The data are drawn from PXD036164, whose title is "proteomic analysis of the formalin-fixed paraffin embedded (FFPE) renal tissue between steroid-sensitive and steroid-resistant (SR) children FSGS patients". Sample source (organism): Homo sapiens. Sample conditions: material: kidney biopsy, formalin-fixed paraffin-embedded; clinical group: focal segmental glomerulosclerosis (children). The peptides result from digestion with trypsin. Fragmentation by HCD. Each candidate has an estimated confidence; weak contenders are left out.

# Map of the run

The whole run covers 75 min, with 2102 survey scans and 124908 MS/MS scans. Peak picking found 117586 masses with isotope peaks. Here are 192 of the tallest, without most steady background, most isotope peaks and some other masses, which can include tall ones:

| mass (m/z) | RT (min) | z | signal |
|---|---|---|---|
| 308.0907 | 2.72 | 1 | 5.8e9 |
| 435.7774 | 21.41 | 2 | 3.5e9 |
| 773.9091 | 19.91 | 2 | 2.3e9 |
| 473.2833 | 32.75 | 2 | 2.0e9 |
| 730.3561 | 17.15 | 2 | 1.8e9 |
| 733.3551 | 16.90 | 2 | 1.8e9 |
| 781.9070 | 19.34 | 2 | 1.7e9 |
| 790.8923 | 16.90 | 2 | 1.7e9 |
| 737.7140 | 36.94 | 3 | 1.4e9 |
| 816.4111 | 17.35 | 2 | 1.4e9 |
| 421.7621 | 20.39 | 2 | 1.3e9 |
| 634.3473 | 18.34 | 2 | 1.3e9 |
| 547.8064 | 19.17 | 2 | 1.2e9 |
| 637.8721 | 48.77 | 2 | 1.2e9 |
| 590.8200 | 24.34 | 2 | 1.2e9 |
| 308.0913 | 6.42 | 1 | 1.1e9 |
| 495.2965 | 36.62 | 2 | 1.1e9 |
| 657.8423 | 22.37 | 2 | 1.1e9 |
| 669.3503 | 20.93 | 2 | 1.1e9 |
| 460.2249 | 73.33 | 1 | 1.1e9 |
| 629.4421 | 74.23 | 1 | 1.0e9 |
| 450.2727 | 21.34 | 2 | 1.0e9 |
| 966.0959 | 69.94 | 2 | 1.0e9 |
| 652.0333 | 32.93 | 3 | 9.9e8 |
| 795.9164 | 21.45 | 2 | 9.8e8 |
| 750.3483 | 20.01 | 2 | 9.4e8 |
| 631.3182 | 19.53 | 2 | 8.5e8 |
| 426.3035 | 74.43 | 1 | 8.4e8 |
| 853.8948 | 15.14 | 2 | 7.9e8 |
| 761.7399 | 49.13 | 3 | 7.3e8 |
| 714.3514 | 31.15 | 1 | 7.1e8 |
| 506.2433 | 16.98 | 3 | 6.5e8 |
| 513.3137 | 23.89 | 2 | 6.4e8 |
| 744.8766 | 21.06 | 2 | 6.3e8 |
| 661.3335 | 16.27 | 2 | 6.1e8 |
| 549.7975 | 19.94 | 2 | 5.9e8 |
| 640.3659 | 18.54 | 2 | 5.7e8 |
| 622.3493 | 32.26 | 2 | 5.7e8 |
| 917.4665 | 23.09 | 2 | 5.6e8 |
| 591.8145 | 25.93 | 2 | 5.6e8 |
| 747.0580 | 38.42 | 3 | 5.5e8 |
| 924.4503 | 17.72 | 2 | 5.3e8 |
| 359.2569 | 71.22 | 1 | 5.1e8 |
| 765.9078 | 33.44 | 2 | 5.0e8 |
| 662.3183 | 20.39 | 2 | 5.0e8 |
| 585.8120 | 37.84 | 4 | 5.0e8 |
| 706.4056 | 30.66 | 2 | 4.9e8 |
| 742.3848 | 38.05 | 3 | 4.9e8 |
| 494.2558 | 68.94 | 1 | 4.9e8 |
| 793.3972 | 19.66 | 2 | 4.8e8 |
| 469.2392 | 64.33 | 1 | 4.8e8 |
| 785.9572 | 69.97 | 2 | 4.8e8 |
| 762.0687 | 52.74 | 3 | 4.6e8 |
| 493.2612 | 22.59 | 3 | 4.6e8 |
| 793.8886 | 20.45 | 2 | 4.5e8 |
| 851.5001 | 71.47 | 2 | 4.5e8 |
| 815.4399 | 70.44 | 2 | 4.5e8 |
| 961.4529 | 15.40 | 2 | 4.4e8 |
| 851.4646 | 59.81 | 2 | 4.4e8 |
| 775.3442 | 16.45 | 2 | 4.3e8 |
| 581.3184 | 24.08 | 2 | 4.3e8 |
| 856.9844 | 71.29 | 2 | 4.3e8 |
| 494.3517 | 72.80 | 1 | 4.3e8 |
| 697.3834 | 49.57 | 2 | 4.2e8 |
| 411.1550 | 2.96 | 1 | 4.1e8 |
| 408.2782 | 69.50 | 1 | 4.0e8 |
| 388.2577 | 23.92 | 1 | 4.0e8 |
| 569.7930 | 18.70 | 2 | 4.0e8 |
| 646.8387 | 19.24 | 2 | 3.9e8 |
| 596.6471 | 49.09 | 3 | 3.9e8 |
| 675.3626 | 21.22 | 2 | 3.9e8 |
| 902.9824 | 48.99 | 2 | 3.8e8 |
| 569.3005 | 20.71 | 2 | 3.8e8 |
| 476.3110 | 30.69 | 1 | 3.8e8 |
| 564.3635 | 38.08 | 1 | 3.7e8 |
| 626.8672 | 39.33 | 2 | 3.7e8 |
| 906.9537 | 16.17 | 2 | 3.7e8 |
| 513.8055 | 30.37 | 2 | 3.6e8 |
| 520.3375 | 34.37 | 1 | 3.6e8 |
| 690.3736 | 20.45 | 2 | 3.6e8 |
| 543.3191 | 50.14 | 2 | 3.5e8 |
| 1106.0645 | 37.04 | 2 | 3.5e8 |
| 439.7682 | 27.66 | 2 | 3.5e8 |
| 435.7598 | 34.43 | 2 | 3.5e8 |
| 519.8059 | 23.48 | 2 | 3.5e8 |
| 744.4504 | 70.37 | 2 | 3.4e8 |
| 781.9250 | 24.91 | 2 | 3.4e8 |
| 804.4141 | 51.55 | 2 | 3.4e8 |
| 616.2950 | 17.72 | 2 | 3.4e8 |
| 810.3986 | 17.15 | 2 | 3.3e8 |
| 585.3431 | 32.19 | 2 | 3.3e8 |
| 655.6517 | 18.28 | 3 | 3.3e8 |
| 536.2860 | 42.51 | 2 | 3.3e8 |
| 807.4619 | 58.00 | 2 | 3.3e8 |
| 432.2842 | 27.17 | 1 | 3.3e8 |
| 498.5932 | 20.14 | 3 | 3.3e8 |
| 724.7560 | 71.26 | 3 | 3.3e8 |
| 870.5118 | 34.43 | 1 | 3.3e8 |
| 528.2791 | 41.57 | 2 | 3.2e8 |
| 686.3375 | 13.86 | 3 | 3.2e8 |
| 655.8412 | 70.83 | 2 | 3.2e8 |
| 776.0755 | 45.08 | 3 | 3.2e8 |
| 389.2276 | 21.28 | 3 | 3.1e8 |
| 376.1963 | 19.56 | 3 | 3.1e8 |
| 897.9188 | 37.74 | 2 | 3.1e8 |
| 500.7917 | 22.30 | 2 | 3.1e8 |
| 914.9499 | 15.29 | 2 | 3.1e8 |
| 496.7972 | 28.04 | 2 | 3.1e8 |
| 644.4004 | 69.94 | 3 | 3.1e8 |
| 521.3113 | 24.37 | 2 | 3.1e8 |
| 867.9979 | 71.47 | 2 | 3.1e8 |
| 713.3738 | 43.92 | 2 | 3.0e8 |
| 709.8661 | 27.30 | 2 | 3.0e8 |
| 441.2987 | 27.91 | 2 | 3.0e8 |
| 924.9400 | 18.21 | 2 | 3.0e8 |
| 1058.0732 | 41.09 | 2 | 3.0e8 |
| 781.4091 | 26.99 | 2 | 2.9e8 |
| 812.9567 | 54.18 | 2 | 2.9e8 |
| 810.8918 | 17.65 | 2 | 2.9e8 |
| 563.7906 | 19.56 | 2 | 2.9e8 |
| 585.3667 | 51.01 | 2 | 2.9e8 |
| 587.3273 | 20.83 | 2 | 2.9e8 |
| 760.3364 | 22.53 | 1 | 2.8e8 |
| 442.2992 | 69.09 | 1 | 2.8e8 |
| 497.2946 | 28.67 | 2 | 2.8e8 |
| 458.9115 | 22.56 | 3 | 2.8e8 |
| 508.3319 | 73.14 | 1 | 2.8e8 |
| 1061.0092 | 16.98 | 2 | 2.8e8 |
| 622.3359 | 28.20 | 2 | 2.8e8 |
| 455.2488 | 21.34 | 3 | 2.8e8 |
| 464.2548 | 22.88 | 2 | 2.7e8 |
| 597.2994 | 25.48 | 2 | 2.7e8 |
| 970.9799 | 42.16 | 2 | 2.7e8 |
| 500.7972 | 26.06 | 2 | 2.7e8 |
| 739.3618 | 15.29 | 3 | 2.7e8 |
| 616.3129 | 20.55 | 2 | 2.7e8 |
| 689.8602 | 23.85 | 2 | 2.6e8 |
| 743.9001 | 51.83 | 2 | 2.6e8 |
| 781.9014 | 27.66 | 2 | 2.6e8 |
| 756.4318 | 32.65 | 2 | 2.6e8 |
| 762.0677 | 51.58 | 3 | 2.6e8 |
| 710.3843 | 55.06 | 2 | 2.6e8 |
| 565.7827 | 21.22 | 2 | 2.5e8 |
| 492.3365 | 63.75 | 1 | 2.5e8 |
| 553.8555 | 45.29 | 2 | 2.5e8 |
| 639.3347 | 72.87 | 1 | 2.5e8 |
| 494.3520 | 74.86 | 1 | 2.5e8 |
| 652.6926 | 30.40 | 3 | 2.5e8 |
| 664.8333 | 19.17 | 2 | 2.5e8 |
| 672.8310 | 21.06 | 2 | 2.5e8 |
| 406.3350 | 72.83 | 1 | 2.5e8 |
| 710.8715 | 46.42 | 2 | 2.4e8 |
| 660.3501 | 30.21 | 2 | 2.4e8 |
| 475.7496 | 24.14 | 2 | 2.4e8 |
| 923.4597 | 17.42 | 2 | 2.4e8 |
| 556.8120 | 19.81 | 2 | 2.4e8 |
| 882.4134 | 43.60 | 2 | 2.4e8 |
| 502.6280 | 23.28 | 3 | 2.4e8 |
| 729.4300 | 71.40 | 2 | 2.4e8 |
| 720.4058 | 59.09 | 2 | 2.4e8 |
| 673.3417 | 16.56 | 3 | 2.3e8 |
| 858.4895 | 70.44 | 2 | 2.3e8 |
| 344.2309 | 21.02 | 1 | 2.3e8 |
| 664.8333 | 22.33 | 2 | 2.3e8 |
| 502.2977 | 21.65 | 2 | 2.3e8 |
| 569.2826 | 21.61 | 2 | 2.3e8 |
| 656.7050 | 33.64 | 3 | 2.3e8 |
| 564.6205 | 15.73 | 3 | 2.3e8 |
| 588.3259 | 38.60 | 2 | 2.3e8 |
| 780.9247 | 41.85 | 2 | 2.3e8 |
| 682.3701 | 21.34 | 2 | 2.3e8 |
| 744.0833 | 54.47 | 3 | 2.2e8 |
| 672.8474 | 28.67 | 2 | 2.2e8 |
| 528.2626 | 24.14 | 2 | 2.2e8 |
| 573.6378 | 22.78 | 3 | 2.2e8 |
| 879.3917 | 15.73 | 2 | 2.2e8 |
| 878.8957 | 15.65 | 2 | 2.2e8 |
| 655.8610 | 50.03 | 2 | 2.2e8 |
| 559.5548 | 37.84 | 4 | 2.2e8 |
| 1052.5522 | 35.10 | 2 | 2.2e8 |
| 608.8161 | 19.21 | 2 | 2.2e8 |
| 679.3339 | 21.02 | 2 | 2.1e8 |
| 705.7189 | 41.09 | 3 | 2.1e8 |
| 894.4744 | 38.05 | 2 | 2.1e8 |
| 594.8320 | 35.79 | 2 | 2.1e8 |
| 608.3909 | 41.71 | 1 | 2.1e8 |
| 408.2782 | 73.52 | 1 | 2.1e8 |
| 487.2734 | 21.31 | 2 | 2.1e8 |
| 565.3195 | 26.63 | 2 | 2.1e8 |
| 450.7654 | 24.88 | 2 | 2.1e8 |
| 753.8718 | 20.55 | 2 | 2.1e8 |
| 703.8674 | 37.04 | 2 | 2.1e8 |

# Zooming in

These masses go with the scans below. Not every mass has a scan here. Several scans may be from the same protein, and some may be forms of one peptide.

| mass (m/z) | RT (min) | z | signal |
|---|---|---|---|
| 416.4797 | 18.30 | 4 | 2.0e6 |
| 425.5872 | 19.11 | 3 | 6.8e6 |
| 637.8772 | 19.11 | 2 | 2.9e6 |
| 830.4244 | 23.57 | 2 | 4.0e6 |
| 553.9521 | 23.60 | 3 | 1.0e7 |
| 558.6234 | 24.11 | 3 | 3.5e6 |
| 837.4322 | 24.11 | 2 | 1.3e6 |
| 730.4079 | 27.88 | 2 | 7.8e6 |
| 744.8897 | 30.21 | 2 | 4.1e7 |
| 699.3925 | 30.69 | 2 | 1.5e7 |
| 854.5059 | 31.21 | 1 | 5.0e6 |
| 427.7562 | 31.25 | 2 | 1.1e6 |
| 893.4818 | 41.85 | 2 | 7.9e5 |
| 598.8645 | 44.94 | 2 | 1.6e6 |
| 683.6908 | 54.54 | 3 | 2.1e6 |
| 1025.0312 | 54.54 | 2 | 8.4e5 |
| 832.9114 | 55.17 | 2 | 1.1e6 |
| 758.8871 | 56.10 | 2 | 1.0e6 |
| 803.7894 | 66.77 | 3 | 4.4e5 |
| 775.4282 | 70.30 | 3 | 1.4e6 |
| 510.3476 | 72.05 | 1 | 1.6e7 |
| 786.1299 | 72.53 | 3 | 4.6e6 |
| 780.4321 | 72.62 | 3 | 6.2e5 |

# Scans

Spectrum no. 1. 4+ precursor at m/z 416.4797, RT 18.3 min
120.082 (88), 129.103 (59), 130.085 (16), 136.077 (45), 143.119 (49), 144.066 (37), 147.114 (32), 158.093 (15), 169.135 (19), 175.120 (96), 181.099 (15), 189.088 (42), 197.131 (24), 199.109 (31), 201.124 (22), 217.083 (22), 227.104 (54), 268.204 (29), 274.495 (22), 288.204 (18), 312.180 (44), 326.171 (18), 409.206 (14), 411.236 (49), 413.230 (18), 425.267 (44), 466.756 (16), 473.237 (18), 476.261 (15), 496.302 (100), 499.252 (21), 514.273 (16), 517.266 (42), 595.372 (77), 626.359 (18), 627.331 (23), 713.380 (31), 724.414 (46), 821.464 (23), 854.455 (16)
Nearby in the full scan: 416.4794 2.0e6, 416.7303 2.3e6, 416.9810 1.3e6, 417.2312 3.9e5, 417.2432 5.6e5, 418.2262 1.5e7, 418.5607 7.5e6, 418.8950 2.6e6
What each peak is:
158.093 y1-17
169.135 internal PV-28
175.120 y1
181.099 internal TP-18
189.088 a2
197.131 internal PV
199.109 internal TP
217.083 b2
227.104 internal EP
274.495 y7(3+)
312.180 y2
326.171 internal PVE
411.236 y7(2+)
425.267 y3
466.756 y8-18(2+)
496.302 y4
499.252 b5-18
517.266 b5
595.372 y5
713.380 b7
724.414 y6
821.464 y7
Hits: {"DTGK(+14.02)TPVEPEVAIHR": "80%"}

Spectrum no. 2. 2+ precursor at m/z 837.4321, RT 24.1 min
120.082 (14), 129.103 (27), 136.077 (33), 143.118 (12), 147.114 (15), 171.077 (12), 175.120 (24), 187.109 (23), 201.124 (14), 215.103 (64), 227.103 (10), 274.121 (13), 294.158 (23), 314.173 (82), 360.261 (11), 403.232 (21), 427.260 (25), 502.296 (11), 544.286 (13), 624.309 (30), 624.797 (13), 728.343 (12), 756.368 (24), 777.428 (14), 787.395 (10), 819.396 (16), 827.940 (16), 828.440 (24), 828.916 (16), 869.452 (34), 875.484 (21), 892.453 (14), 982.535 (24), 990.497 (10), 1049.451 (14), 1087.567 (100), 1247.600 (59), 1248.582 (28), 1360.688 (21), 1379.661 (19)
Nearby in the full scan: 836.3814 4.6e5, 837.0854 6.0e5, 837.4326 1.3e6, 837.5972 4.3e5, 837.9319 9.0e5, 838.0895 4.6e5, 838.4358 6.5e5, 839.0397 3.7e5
What each peak is:
129.103 y1-18
147.114 y1
187.109 a2
201.124 internal SL
215.103 b2
274.121 internal IC(+57.02)
314.173 b3
360.261 y3
427.260 b4
544.286 y10(2+)
624.309 y11(2+)
828.916 precursor-17(2+)
875.484 y8
1087.567 y10
1247.600 y11
1360.688 y12
Hits: {"DVVIC(+57.02)PDASLEDAK(+14.02)K": "85%"}

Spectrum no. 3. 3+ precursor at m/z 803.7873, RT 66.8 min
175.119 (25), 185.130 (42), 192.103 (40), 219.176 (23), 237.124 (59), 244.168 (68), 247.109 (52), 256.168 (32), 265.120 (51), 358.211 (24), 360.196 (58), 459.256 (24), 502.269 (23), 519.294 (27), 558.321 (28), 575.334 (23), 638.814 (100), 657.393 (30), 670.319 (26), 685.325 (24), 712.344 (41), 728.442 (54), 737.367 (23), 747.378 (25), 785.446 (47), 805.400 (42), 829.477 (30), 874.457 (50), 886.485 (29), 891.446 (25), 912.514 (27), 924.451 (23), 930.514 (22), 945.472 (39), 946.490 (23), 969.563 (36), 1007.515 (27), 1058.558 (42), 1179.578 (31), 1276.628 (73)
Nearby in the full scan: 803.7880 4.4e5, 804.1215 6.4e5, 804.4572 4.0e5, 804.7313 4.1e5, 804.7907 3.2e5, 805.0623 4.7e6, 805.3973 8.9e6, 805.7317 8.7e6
What each peak is:
360.196 y7-18(2+)
575.334 b12-18(2+)
874.457 y8
945.472 y9
969.563 b10
1058.558 y10
Hits: {"K(+14.02)GLIAAIC(+57.02)AGPTALLAHEIGFGSK": "35%"}

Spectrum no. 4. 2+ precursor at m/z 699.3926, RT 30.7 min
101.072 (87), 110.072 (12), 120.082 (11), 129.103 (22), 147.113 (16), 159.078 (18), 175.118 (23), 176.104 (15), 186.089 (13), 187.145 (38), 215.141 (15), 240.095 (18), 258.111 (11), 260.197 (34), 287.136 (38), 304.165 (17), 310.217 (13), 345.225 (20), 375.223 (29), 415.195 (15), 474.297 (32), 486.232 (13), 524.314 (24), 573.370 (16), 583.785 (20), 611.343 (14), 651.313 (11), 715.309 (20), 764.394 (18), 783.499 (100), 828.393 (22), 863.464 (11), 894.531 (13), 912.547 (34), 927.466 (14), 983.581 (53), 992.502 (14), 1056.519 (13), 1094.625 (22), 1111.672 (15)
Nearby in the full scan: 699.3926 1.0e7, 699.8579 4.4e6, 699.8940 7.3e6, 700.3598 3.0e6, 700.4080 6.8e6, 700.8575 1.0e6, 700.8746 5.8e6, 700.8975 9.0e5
What each peak is:
101.072 Q immonium
129.103 y1-18
147.113 y1
159.078 b2
186.089 internal GQ
260.197 y2
287.136 b3
375.223 y3
415.195 b4
474.297 y4
486.232 b5
573.370 y5
611.343 y11-18(2+)
783.499 y7
894.531 y8-18
912.547 y8
983.581 y9
1094.625 y10-17
Hits: {"TGQQAEPLVVDLK": "99%"}

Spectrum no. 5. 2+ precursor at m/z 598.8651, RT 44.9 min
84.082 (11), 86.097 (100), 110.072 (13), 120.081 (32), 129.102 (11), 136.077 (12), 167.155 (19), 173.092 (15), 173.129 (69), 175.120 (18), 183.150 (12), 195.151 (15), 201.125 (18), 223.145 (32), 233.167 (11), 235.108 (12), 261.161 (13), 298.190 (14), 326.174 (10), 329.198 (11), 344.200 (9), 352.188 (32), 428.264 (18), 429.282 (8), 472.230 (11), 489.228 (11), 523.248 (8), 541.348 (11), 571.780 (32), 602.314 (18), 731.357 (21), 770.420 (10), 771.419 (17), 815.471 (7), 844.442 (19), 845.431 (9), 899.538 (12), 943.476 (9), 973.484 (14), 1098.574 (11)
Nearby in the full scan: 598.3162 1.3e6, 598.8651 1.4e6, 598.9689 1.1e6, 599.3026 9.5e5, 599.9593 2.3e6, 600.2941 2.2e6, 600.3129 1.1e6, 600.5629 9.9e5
What each peak is: none made
Hits: none found

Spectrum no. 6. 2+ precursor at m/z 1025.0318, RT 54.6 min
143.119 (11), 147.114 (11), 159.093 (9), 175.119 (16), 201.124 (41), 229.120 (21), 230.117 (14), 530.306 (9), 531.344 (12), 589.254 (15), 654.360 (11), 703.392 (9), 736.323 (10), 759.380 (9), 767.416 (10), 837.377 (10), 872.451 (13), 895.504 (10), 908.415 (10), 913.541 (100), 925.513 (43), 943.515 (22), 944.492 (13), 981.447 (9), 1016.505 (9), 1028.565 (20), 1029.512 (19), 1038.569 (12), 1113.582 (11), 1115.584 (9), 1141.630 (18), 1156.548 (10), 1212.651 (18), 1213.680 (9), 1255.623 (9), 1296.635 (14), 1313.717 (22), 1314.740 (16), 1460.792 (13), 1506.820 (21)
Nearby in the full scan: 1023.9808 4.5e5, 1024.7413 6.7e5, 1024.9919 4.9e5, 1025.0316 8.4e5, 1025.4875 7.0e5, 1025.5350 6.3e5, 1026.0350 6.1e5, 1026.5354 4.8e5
What each peak is:
147.114 y1
201.124 a2
229.120 b2
531.344 y4
589.254 b6
703.392 y6
736.323 b7
837.377 b8
908.415 b9
913.541 y8
1016.505 precursor-17(2+)
1028.565 y9
1141.630 y10
1313.717 y12
1460.792 y13
Hits: {"DISSDAFTALDPLGDK(+14.02)EIK": "60%", "DISSDAFTALDPLGDKE(+14.02)IK": "20%"}
The fragments leave the site open.

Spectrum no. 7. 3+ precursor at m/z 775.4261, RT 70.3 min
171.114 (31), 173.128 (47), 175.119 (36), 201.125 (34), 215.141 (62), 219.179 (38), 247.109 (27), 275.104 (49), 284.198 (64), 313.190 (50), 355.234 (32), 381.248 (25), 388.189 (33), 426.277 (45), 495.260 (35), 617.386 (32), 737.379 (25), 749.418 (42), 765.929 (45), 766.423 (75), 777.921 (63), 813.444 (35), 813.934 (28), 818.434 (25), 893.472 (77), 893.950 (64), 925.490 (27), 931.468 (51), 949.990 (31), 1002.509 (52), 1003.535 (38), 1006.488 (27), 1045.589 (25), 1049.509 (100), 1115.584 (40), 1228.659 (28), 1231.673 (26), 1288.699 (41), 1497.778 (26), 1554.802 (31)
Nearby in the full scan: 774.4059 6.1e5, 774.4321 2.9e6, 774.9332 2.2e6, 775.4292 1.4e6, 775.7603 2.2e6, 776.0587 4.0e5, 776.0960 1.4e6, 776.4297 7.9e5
What each peak is:
171.114 b2
284.198 b3
355.234 b4
426.277 b5
495.260 y5
737.379 y7
749.418 y14(2+)
777.921 y15(2+)
813.444 y16(2+)
931.468 y8
949.990 y18(2+)
1002.509 y9
1115.584 y10
1228.659 y11
1497.778 y14
1554.802 y15
Hits: {"GLIAAIC(+57.02)AGPTALLAH(+57.02)EIGFGSK": "70%"}

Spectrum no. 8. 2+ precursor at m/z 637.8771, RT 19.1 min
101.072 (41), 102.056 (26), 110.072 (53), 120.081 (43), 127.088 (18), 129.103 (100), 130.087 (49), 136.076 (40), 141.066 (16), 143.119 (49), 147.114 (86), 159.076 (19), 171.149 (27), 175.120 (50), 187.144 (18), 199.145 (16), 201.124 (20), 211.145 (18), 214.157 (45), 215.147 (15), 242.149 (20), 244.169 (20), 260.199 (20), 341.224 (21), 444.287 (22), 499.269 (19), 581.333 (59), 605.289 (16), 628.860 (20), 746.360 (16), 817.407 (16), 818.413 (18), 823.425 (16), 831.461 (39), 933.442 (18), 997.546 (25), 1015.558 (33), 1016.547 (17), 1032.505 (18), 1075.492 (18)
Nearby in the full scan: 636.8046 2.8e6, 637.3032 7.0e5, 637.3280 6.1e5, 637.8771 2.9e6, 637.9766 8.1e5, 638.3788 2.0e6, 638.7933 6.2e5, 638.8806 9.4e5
What each peak is:
102.056 E immonium
129.103 y1-18
130.087 y1-17
136.076 Y immonium
147.114 y1
211.145 b2
260.199 y2
444.287 y4
499.269 b9-18(2+)
581.333 y10(2+)
628.860 precursor-18(2+)
823.425 y7
831.461 b7
997.546 b9-18
1015.558 b9
Hits: {"LPVK(+14.02)SEYPSIK": "85%"}

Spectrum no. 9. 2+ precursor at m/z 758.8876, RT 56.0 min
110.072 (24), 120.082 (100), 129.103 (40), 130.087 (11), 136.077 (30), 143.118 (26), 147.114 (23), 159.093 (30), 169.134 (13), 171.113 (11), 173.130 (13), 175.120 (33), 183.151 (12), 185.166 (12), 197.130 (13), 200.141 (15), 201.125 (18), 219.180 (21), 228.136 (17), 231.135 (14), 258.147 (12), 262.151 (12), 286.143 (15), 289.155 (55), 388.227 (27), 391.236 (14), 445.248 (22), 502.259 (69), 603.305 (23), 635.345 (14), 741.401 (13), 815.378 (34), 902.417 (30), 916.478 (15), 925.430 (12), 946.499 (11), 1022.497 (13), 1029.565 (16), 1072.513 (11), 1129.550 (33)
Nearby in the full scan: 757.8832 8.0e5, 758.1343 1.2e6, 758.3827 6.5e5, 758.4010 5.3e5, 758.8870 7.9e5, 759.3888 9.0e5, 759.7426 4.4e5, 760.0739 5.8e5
What each peak is:
120.082 F immonium
129.103 y1-18
130.087 y1-17
143.118 internal GL-28
147.114 y1
171.113 internal GL
173.130 internal LS-28
201.125 internal LS
228.136 internal GGL
258.147 y2-18
289.155 b2
388.227 b3
445.248 b4
502.259 b5
603.305 y5
815.378 y7
902.417 y8
1072.513 y10
1129.550 y11
Hits: {"(+27.99)-IFVGGLSPDTPEEK": "90%"}

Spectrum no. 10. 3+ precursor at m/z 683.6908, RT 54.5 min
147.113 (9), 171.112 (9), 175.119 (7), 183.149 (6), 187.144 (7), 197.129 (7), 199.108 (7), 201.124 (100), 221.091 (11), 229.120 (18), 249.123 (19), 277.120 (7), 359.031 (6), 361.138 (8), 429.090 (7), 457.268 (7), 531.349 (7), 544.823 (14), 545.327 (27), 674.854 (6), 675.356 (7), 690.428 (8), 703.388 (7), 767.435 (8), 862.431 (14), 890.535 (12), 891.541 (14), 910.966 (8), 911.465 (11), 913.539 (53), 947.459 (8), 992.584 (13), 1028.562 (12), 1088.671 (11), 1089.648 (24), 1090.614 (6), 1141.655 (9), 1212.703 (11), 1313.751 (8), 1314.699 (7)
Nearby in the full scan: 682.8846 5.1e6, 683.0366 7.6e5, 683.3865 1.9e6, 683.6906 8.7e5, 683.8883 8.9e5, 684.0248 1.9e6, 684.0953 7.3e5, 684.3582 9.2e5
What each peak is:
147.113 y1
171.112 internal LG
201.124 a2
229.120 b2
249.123 internal FT
361.138 internal SSDA
457.268 y8(2+)
531.349 y4
703.388 y6
910.966 y17(2+)
911.465 y17(2+) M+1
913.539 y8
1028.562 y9
1141.655 y10
1212.703 y11
1313.751 y12
Hits: {"DISSDAFTALDPLGDK(+14.02)EIK": "65%", "DISSDAFTALDPLGDKE(+14.02)IK": "20%"}
The fragments leave the site open.

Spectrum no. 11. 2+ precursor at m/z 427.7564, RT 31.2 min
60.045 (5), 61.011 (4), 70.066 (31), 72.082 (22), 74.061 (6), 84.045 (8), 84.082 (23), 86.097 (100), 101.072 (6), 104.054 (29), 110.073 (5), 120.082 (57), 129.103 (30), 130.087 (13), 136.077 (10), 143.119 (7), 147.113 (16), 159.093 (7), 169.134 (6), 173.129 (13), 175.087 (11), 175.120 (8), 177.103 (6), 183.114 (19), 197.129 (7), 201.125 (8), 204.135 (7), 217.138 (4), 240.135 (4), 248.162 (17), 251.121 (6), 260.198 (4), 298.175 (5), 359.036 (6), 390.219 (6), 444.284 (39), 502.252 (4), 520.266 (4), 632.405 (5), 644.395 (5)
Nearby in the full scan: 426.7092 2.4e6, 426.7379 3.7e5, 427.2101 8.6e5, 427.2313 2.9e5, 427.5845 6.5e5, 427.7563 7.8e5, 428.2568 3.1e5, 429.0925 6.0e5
What each peak is:
60.045 S immonium
70.066 P immonium
72.082 V immonium
74.061 T immonium
84.045 a1
84.082 K-17 immonium
86.097 L/I immonium
101.072 Q immonium
129.103 y1-18
130.087 y1-17
147.113 y1
169.134 internal PV-28
173.129 internal SL-28
183.114 a2
197.129 internal PV
201.125 internal SL
248.162 y2
298.175 internal SLP
444.284 y4
644.395 y6
Hits: {"(-17.03)-QVSLPVTK": "95%"}

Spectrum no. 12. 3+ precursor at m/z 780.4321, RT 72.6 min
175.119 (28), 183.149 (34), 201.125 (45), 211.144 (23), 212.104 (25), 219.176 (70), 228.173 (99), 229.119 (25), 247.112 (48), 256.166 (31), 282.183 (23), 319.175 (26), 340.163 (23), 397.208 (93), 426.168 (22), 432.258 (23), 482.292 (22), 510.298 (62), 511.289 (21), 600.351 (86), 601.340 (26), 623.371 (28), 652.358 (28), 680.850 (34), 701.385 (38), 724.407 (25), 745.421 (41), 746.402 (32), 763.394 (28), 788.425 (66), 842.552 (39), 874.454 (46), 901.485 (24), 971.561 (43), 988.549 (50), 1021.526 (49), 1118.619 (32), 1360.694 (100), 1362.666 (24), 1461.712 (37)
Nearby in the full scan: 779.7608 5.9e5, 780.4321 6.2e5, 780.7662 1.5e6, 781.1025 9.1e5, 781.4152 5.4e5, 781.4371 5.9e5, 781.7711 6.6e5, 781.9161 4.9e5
What each peak is:
175.119 y1
228.173 a2
256.166 b2
282.183 internal PLA
319.175 y3
340.163 internal PNQ
397.208 internal PLAD
432.258 y4
652.358 b6
680.850 y12(2+)
745.421 y7
874.454 y8
1021.526 y9
1360.694 y12
1461.712 y13
Hits: {"(+57.02)-VVPLADIITPNQFEAELLSGR": "60%"}

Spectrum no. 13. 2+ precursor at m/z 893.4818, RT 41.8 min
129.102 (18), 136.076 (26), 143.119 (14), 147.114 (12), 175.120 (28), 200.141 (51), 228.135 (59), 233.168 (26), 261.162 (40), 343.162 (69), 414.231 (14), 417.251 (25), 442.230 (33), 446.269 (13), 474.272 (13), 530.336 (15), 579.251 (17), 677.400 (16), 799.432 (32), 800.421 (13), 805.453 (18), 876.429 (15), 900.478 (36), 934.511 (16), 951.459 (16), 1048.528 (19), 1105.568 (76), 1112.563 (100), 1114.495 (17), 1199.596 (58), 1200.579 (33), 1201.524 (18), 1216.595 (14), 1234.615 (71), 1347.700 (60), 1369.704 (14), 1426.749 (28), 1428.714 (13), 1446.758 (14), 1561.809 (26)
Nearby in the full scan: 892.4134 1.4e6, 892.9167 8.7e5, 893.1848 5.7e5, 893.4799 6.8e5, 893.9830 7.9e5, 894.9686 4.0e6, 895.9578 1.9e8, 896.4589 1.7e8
What each peak is:
175.120 y1
228.135 internal GGL
233.168 a2
261.162 b2
417.251 b4
474.272 b5
799.432 y6
900.478 y7
1112.563 y9
1199.596 y10
1369.704 y12
Hits: {"IFVGGLSPDTPEEK(+27.99)IR": "90%"}

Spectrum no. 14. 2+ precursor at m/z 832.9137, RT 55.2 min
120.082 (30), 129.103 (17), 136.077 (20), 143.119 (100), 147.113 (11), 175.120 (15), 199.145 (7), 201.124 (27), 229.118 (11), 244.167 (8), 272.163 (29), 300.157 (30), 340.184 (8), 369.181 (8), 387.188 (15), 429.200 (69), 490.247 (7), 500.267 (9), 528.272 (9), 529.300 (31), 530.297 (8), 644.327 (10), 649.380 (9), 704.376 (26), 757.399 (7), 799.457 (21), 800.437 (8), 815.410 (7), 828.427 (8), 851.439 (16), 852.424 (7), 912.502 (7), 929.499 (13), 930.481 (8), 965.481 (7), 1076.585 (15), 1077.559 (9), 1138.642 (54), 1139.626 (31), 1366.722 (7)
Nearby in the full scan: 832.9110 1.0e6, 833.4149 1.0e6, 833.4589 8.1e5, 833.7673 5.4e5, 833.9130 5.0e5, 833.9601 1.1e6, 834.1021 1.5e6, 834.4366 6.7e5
What each peak is:
120.082 F immonium
129.103 y1-18
147.113 y1
201.124 a2
229.118 b2
529.300 y5
644.327 y6
929.499 y9
Hits: {"DISSDAFTALDPLGDK": "90%"}

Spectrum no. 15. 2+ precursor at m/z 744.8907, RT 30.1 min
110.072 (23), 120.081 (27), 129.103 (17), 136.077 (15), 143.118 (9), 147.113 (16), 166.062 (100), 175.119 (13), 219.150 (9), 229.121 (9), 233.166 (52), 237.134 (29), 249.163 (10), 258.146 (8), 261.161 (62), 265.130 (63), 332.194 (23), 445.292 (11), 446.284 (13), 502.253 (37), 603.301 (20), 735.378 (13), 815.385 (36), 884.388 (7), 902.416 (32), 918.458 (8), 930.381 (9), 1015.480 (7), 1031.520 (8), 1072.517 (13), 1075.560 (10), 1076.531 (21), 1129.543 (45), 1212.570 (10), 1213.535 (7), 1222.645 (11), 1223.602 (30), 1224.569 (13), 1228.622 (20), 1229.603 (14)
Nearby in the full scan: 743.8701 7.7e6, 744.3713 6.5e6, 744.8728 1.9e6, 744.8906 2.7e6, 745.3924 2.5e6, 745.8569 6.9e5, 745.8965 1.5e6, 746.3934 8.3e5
Relative to scan 9, this peptide measures about 27.99 Da lighter. Recurring here: that scan's y1, y5, y7, y8, y10 and y11. Shifted by that mass: scan 9's b2 to 261.161.
What each peak is:
120.081 F immonium
129.103 y1-18
147.113 y1
233.166 a2
258.146 y2-18
261.161 b2
502.253 y4
603.301 y5
815.385 y7
902.416 y8
1072.517 y10
1129.543 y11
1228.622 y12
Hits: {"IFVGGLSPDTPEEK": "99%"}

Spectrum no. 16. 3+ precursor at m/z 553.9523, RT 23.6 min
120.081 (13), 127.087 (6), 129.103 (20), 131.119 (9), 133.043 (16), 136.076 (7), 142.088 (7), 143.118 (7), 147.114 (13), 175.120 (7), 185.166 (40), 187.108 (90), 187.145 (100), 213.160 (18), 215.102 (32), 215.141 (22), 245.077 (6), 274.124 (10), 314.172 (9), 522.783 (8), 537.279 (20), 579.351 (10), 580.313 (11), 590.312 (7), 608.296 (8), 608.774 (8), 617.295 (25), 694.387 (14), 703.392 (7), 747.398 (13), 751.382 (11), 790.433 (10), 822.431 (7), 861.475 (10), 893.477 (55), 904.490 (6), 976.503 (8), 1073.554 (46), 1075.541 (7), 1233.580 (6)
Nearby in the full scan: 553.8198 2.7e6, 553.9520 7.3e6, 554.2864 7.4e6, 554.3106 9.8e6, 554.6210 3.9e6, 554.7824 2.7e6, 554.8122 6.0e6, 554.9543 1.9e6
Compared with scan 2, the neutral mass is about 14.01 Da lighter. Recurring here: that scan's b2, b3 and y1. Moved by the same mass, divided by the ion's charge: scan 2's y8 to 861.475, y10 to 1073.554, y10(2+) to 537.279, y11 to 1233.580, y11(2+) to 617.295.
What each peak is:
129.103 y1-18
133.043 C(cam) immonium
147.114 y1
185.166 internal VI-28
187.108 a2
213.160 internal VI
215.102 b2
245.077 internal ED
274.124 internal IC(+57.02)
314.172 b3
537.279 y10(2+)
590.312 y5
608.296 y11-18(2+)
608.774 y11-17(2+)
617.295 y11(2+)
703.392 y6
790.433 y7
861.475 y8
976.503 y9
1073.554 y10
1233.580 y11
Hits: {"DVVIC(+57.02)PDASLEDAKK": "99%"}

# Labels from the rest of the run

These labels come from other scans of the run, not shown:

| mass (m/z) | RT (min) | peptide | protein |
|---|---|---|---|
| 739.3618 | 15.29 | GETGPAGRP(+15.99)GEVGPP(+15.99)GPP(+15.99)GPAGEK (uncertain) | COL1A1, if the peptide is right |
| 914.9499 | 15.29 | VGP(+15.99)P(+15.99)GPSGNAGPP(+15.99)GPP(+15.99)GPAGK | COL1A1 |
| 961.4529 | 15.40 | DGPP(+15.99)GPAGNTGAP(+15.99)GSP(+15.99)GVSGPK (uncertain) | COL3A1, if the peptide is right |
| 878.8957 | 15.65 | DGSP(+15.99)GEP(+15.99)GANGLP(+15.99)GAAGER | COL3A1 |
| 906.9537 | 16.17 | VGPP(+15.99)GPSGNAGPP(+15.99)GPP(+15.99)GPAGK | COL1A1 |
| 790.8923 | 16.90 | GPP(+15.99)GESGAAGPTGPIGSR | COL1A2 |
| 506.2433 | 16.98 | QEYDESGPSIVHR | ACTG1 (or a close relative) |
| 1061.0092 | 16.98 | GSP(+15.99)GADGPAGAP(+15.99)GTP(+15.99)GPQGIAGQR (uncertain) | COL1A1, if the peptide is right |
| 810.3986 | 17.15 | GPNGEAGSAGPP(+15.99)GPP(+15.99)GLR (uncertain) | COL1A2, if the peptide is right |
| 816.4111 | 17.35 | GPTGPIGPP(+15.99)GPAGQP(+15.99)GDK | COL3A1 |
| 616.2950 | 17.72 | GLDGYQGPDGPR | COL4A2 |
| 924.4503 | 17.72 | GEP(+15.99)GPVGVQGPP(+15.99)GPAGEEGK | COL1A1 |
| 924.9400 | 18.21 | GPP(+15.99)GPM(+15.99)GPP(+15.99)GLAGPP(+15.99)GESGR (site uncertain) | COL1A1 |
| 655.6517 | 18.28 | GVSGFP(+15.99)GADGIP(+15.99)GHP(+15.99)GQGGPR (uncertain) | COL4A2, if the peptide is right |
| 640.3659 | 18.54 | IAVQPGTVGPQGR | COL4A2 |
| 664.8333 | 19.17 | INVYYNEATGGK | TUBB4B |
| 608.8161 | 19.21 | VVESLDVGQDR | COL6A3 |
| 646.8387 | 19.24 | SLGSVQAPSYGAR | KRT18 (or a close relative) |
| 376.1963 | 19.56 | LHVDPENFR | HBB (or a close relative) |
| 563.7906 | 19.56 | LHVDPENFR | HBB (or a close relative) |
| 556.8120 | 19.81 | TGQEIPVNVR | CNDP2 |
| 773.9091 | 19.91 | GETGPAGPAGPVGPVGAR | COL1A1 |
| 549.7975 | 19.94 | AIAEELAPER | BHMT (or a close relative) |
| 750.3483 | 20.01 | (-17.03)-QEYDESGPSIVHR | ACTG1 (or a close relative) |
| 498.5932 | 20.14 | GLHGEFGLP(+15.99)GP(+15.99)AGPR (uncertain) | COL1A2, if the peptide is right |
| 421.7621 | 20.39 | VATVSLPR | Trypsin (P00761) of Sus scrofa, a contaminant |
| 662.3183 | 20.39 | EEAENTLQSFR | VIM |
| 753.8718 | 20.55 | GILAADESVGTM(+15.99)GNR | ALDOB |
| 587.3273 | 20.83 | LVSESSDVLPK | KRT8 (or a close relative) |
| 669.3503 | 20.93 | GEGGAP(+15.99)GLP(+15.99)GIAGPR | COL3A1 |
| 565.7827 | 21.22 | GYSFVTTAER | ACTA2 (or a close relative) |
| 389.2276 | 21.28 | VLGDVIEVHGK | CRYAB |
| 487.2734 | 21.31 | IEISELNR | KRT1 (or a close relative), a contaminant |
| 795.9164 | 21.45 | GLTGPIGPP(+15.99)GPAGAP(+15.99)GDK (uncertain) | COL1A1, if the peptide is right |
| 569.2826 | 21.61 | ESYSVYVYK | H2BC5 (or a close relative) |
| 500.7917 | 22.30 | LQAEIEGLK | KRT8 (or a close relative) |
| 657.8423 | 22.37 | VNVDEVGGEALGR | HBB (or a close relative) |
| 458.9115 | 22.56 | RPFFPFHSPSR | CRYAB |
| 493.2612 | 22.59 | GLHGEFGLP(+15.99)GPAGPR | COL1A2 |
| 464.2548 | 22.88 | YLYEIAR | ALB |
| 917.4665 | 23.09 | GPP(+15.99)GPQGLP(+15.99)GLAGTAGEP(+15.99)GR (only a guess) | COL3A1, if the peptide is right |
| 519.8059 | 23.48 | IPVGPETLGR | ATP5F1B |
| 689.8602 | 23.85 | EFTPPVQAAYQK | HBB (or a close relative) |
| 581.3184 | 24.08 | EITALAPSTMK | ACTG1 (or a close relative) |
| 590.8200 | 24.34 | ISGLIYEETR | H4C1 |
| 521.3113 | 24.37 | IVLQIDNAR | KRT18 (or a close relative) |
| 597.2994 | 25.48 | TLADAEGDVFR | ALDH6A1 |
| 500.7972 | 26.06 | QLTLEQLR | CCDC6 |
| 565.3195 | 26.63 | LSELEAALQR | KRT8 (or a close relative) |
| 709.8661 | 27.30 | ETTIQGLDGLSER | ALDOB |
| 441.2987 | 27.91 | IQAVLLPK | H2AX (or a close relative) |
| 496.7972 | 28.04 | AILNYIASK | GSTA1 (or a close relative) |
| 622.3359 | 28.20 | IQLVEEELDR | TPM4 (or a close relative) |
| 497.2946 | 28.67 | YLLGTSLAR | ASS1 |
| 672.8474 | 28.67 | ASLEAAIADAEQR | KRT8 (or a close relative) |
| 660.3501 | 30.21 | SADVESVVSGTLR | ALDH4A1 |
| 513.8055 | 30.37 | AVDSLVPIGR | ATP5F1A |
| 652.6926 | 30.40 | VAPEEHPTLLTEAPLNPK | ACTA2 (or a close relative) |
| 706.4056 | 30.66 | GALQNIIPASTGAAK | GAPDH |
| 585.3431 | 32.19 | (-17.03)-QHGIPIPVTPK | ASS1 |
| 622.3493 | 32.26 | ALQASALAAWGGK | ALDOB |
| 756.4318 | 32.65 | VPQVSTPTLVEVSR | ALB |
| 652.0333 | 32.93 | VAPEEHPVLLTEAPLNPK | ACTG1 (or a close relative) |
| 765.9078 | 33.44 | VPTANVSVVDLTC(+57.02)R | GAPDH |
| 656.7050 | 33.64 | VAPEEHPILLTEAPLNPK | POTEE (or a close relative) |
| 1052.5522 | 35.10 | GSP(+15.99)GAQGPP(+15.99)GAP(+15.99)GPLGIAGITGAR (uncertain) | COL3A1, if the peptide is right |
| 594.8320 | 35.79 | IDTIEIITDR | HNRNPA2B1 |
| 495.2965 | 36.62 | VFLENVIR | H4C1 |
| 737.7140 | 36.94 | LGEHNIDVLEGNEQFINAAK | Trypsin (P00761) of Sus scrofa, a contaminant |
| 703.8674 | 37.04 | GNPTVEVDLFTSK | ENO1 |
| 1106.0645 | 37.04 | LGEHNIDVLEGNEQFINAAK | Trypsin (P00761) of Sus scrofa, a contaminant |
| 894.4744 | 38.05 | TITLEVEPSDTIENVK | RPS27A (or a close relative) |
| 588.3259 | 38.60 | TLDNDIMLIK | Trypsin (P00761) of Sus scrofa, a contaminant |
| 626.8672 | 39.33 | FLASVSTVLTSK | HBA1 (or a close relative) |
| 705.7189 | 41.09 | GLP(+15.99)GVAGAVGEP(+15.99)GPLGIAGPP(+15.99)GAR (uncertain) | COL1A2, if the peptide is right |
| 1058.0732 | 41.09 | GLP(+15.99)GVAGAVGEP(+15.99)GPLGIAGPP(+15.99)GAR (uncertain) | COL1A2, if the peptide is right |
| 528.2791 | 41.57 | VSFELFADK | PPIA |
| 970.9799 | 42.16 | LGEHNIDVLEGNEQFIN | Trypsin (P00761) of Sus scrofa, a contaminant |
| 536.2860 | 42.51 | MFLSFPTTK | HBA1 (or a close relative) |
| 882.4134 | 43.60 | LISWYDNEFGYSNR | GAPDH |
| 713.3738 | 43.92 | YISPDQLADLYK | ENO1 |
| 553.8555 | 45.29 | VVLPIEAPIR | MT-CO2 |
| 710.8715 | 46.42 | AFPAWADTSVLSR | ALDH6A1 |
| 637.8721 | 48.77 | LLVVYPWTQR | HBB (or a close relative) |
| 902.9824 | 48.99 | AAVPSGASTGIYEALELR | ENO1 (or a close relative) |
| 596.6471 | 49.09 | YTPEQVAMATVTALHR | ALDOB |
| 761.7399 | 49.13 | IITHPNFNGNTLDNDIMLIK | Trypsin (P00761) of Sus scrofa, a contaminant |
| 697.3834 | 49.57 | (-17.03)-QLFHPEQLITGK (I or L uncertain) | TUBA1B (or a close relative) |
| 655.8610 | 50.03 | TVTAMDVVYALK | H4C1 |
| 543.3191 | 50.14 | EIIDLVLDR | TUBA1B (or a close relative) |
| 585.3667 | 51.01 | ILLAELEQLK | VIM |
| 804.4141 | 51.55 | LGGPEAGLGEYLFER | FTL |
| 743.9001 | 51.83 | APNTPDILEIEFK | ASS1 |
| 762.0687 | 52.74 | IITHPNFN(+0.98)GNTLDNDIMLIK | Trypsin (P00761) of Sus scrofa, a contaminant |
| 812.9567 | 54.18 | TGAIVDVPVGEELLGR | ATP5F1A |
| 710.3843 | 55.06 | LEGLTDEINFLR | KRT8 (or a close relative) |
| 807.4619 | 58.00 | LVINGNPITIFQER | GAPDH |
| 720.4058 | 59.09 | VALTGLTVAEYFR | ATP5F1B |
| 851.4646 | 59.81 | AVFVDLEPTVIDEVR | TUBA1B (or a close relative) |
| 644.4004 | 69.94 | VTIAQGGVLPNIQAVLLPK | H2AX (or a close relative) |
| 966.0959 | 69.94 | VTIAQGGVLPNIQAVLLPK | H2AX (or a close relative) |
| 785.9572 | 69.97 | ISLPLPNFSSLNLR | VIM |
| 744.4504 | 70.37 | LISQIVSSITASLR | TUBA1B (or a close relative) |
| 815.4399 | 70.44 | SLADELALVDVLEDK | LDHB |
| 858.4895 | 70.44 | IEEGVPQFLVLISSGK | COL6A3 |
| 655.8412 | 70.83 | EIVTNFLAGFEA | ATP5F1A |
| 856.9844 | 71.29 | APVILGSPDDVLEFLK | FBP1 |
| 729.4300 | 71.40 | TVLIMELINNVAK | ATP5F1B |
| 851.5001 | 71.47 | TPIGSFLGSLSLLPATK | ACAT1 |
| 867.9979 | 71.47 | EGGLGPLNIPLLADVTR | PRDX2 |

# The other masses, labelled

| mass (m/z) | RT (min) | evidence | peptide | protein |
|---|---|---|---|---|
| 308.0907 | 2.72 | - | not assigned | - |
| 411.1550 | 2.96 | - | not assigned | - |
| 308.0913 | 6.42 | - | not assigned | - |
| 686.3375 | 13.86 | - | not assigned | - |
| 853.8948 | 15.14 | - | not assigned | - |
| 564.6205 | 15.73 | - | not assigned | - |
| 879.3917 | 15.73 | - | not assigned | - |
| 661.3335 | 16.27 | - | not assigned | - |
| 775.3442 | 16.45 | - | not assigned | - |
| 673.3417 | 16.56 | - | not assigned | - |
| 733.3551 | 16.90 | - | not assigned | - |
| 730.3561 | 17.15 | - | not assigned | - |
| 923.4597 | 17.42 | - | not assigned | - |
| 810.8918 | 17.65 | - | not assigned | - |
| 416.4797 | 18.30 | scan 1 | DTGK(+14.02)TPVEPEVAIHR (uncertain) | RPS20, if the peptide is right |
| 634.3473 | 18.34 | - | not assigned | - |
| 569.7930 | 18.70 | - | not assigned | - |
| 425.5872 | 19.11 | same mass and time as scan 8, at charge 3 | LPVK(+14.02)SEYPSIK | NPC2 |
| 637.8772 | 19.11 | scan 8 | LPVK(+14.02)SEYPSIK | NPC2 |
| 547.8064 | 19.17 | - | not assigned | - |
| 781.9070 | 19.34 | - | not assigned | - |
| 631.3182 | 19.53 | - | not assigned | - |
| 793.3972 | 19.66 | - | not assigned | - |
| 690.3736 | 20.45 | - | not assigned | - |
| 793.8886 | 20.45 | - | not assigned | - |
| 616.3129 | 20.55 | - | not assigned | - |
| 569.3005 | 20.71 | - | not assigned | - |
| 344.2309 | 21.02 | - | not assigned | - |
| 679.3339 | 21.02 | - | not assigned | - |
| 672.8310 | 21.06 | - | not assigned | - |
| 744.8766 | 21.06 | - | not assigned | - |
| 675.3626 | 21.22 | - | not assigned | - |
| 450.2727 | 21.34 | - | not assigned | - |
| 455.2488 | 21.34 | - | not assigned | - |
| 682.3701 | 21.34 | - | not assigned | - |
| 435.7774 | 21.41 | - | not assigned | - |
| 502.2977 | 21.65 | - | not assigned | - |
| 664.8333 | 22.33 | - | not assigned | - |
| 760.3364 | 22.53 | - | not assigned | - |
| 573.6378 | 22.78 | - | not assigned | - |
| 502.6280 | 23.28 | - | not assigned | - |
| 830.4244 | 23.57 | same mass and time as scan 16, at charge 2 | DVVIC(+57.02)PDASLEDAKK | PARK7 |
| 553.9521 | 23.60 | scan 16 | DVVIC(+57.02)PDASLEDAKK | PARK7 |
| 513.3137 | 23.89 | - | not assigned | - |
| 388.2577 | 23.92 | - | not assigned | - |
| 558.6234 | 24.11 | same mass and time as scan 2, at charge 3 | DVVIC(+57.02)PDASLEDAK(+14.02)K | PARK7 |
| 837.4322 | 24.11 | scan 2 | DVVIC(+57.02)PDASLEDAK(+14.02)K | PARK7 |
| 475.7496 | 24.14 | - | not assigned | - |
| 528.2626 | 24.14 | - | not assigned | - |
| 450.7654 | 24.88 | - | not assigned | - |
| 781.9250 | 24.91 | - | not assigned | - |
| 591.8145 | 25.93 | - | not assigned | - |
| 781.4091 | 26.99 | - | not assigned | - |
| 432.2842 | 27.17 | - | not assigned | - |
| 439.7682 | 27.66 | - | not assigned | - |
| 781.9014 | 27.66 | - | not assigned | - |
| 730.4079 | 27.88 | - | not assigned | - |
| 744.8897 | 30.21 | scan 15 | IFVGGLSPDTPEEK | HNRNPD |
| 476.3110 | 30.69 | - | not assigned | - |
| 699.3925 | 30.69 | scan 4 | TGQQAEPLVVDLK | DAB2 |
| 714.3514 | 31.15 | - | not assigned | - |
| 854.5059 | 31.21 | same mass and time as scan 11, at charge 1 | (-17.03)-QVSLPVTK | DAB2 |
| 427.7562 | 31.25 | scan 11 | (-17.03)-QVSLPVTK | DAB2 |
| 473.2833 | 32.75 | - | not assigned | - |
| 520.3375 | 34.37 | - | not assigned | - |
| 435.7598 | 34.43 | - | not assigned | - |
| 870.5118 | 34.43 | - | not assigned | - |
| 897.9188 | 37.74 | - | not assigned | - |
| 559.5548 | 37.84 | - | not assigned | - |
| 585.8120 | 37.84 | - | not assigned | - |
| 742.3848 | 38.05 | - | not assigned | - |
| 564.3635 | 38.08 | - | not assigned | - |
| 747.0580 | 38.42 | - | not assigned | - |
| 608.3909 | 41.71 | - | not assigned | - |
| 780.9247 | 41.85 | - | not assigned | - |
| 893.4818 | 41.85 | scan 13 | IFVGGLSPDTPEEK(+27.99)IR | HNRNPD |
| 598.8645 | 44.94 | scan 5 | not assigned | - |
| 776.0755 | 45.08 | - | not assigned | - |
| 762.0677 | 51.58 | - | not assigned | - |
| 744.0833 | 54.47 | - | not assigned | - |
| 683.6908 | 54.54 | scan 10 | DISSDAFTALDPLGDK(+14.02)EIK (site uncertain) | DAB2 |
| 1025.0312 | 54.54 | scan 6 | DISSDAFTALDPLGDK(+14.02)EIK (site uncertain) | DAB2 |
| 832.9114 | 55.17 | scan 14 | DISSDAFTALDPLGDK | DAB2 |
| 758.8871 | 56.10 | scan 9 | (+27.99)-IFVGGLSPDTPEEK | HNRNPD |
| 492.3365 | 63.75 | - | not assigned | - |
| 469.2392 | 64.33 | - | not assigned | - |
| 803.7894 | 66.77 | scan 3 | K(+14.02)GLIAAIC(+57.02)AGPTALLAHEIGFGSK (only a guess) | PARK7, if the peptide is right |
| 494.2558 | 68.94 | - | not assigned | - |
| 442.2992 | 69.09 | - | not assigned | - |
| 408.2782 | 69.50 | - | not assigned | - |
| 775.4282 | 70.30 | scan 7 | GLIAAIC(+57.02)AGPTALLAH(+57.02)EIGFGSK (uncertain) | PARK7, if the peptide is right |
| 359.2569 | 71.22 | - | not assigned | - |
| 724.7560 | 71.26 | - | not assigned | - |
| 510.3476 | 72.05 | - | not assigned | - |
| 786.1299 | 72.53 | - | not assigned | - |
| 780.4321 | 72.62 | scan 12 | (+57.02)-VVPLADIITPNQFEAELLSGR (uncertain) | PDXK, if the peptide is right |
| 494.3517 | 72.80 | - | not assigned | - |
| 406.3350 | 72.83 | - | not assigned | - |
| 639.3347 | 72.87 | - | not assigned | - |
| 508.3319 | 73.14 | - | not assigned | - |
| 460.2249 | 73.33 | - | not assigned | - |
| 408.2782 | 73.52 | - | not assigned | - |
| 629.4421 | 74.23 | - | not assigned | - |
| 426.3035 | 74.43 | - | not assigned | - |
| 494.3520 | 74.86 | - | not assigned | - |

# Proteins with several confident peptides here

- Scans 4, 6, 10, 11 and 14: 4 peptides of Disabled homolog 2 (DAB2, P98082). These scans cover residues 151-163, 631-649 and 721-728 of its 770 residues.
- Scans 9, 13 and 15: 2 peptides of Heterogeneous nuclear ribonucleoprotein D0 (HNRNPD, Q14103). These scans cover residues 184-199 of its 355 residues.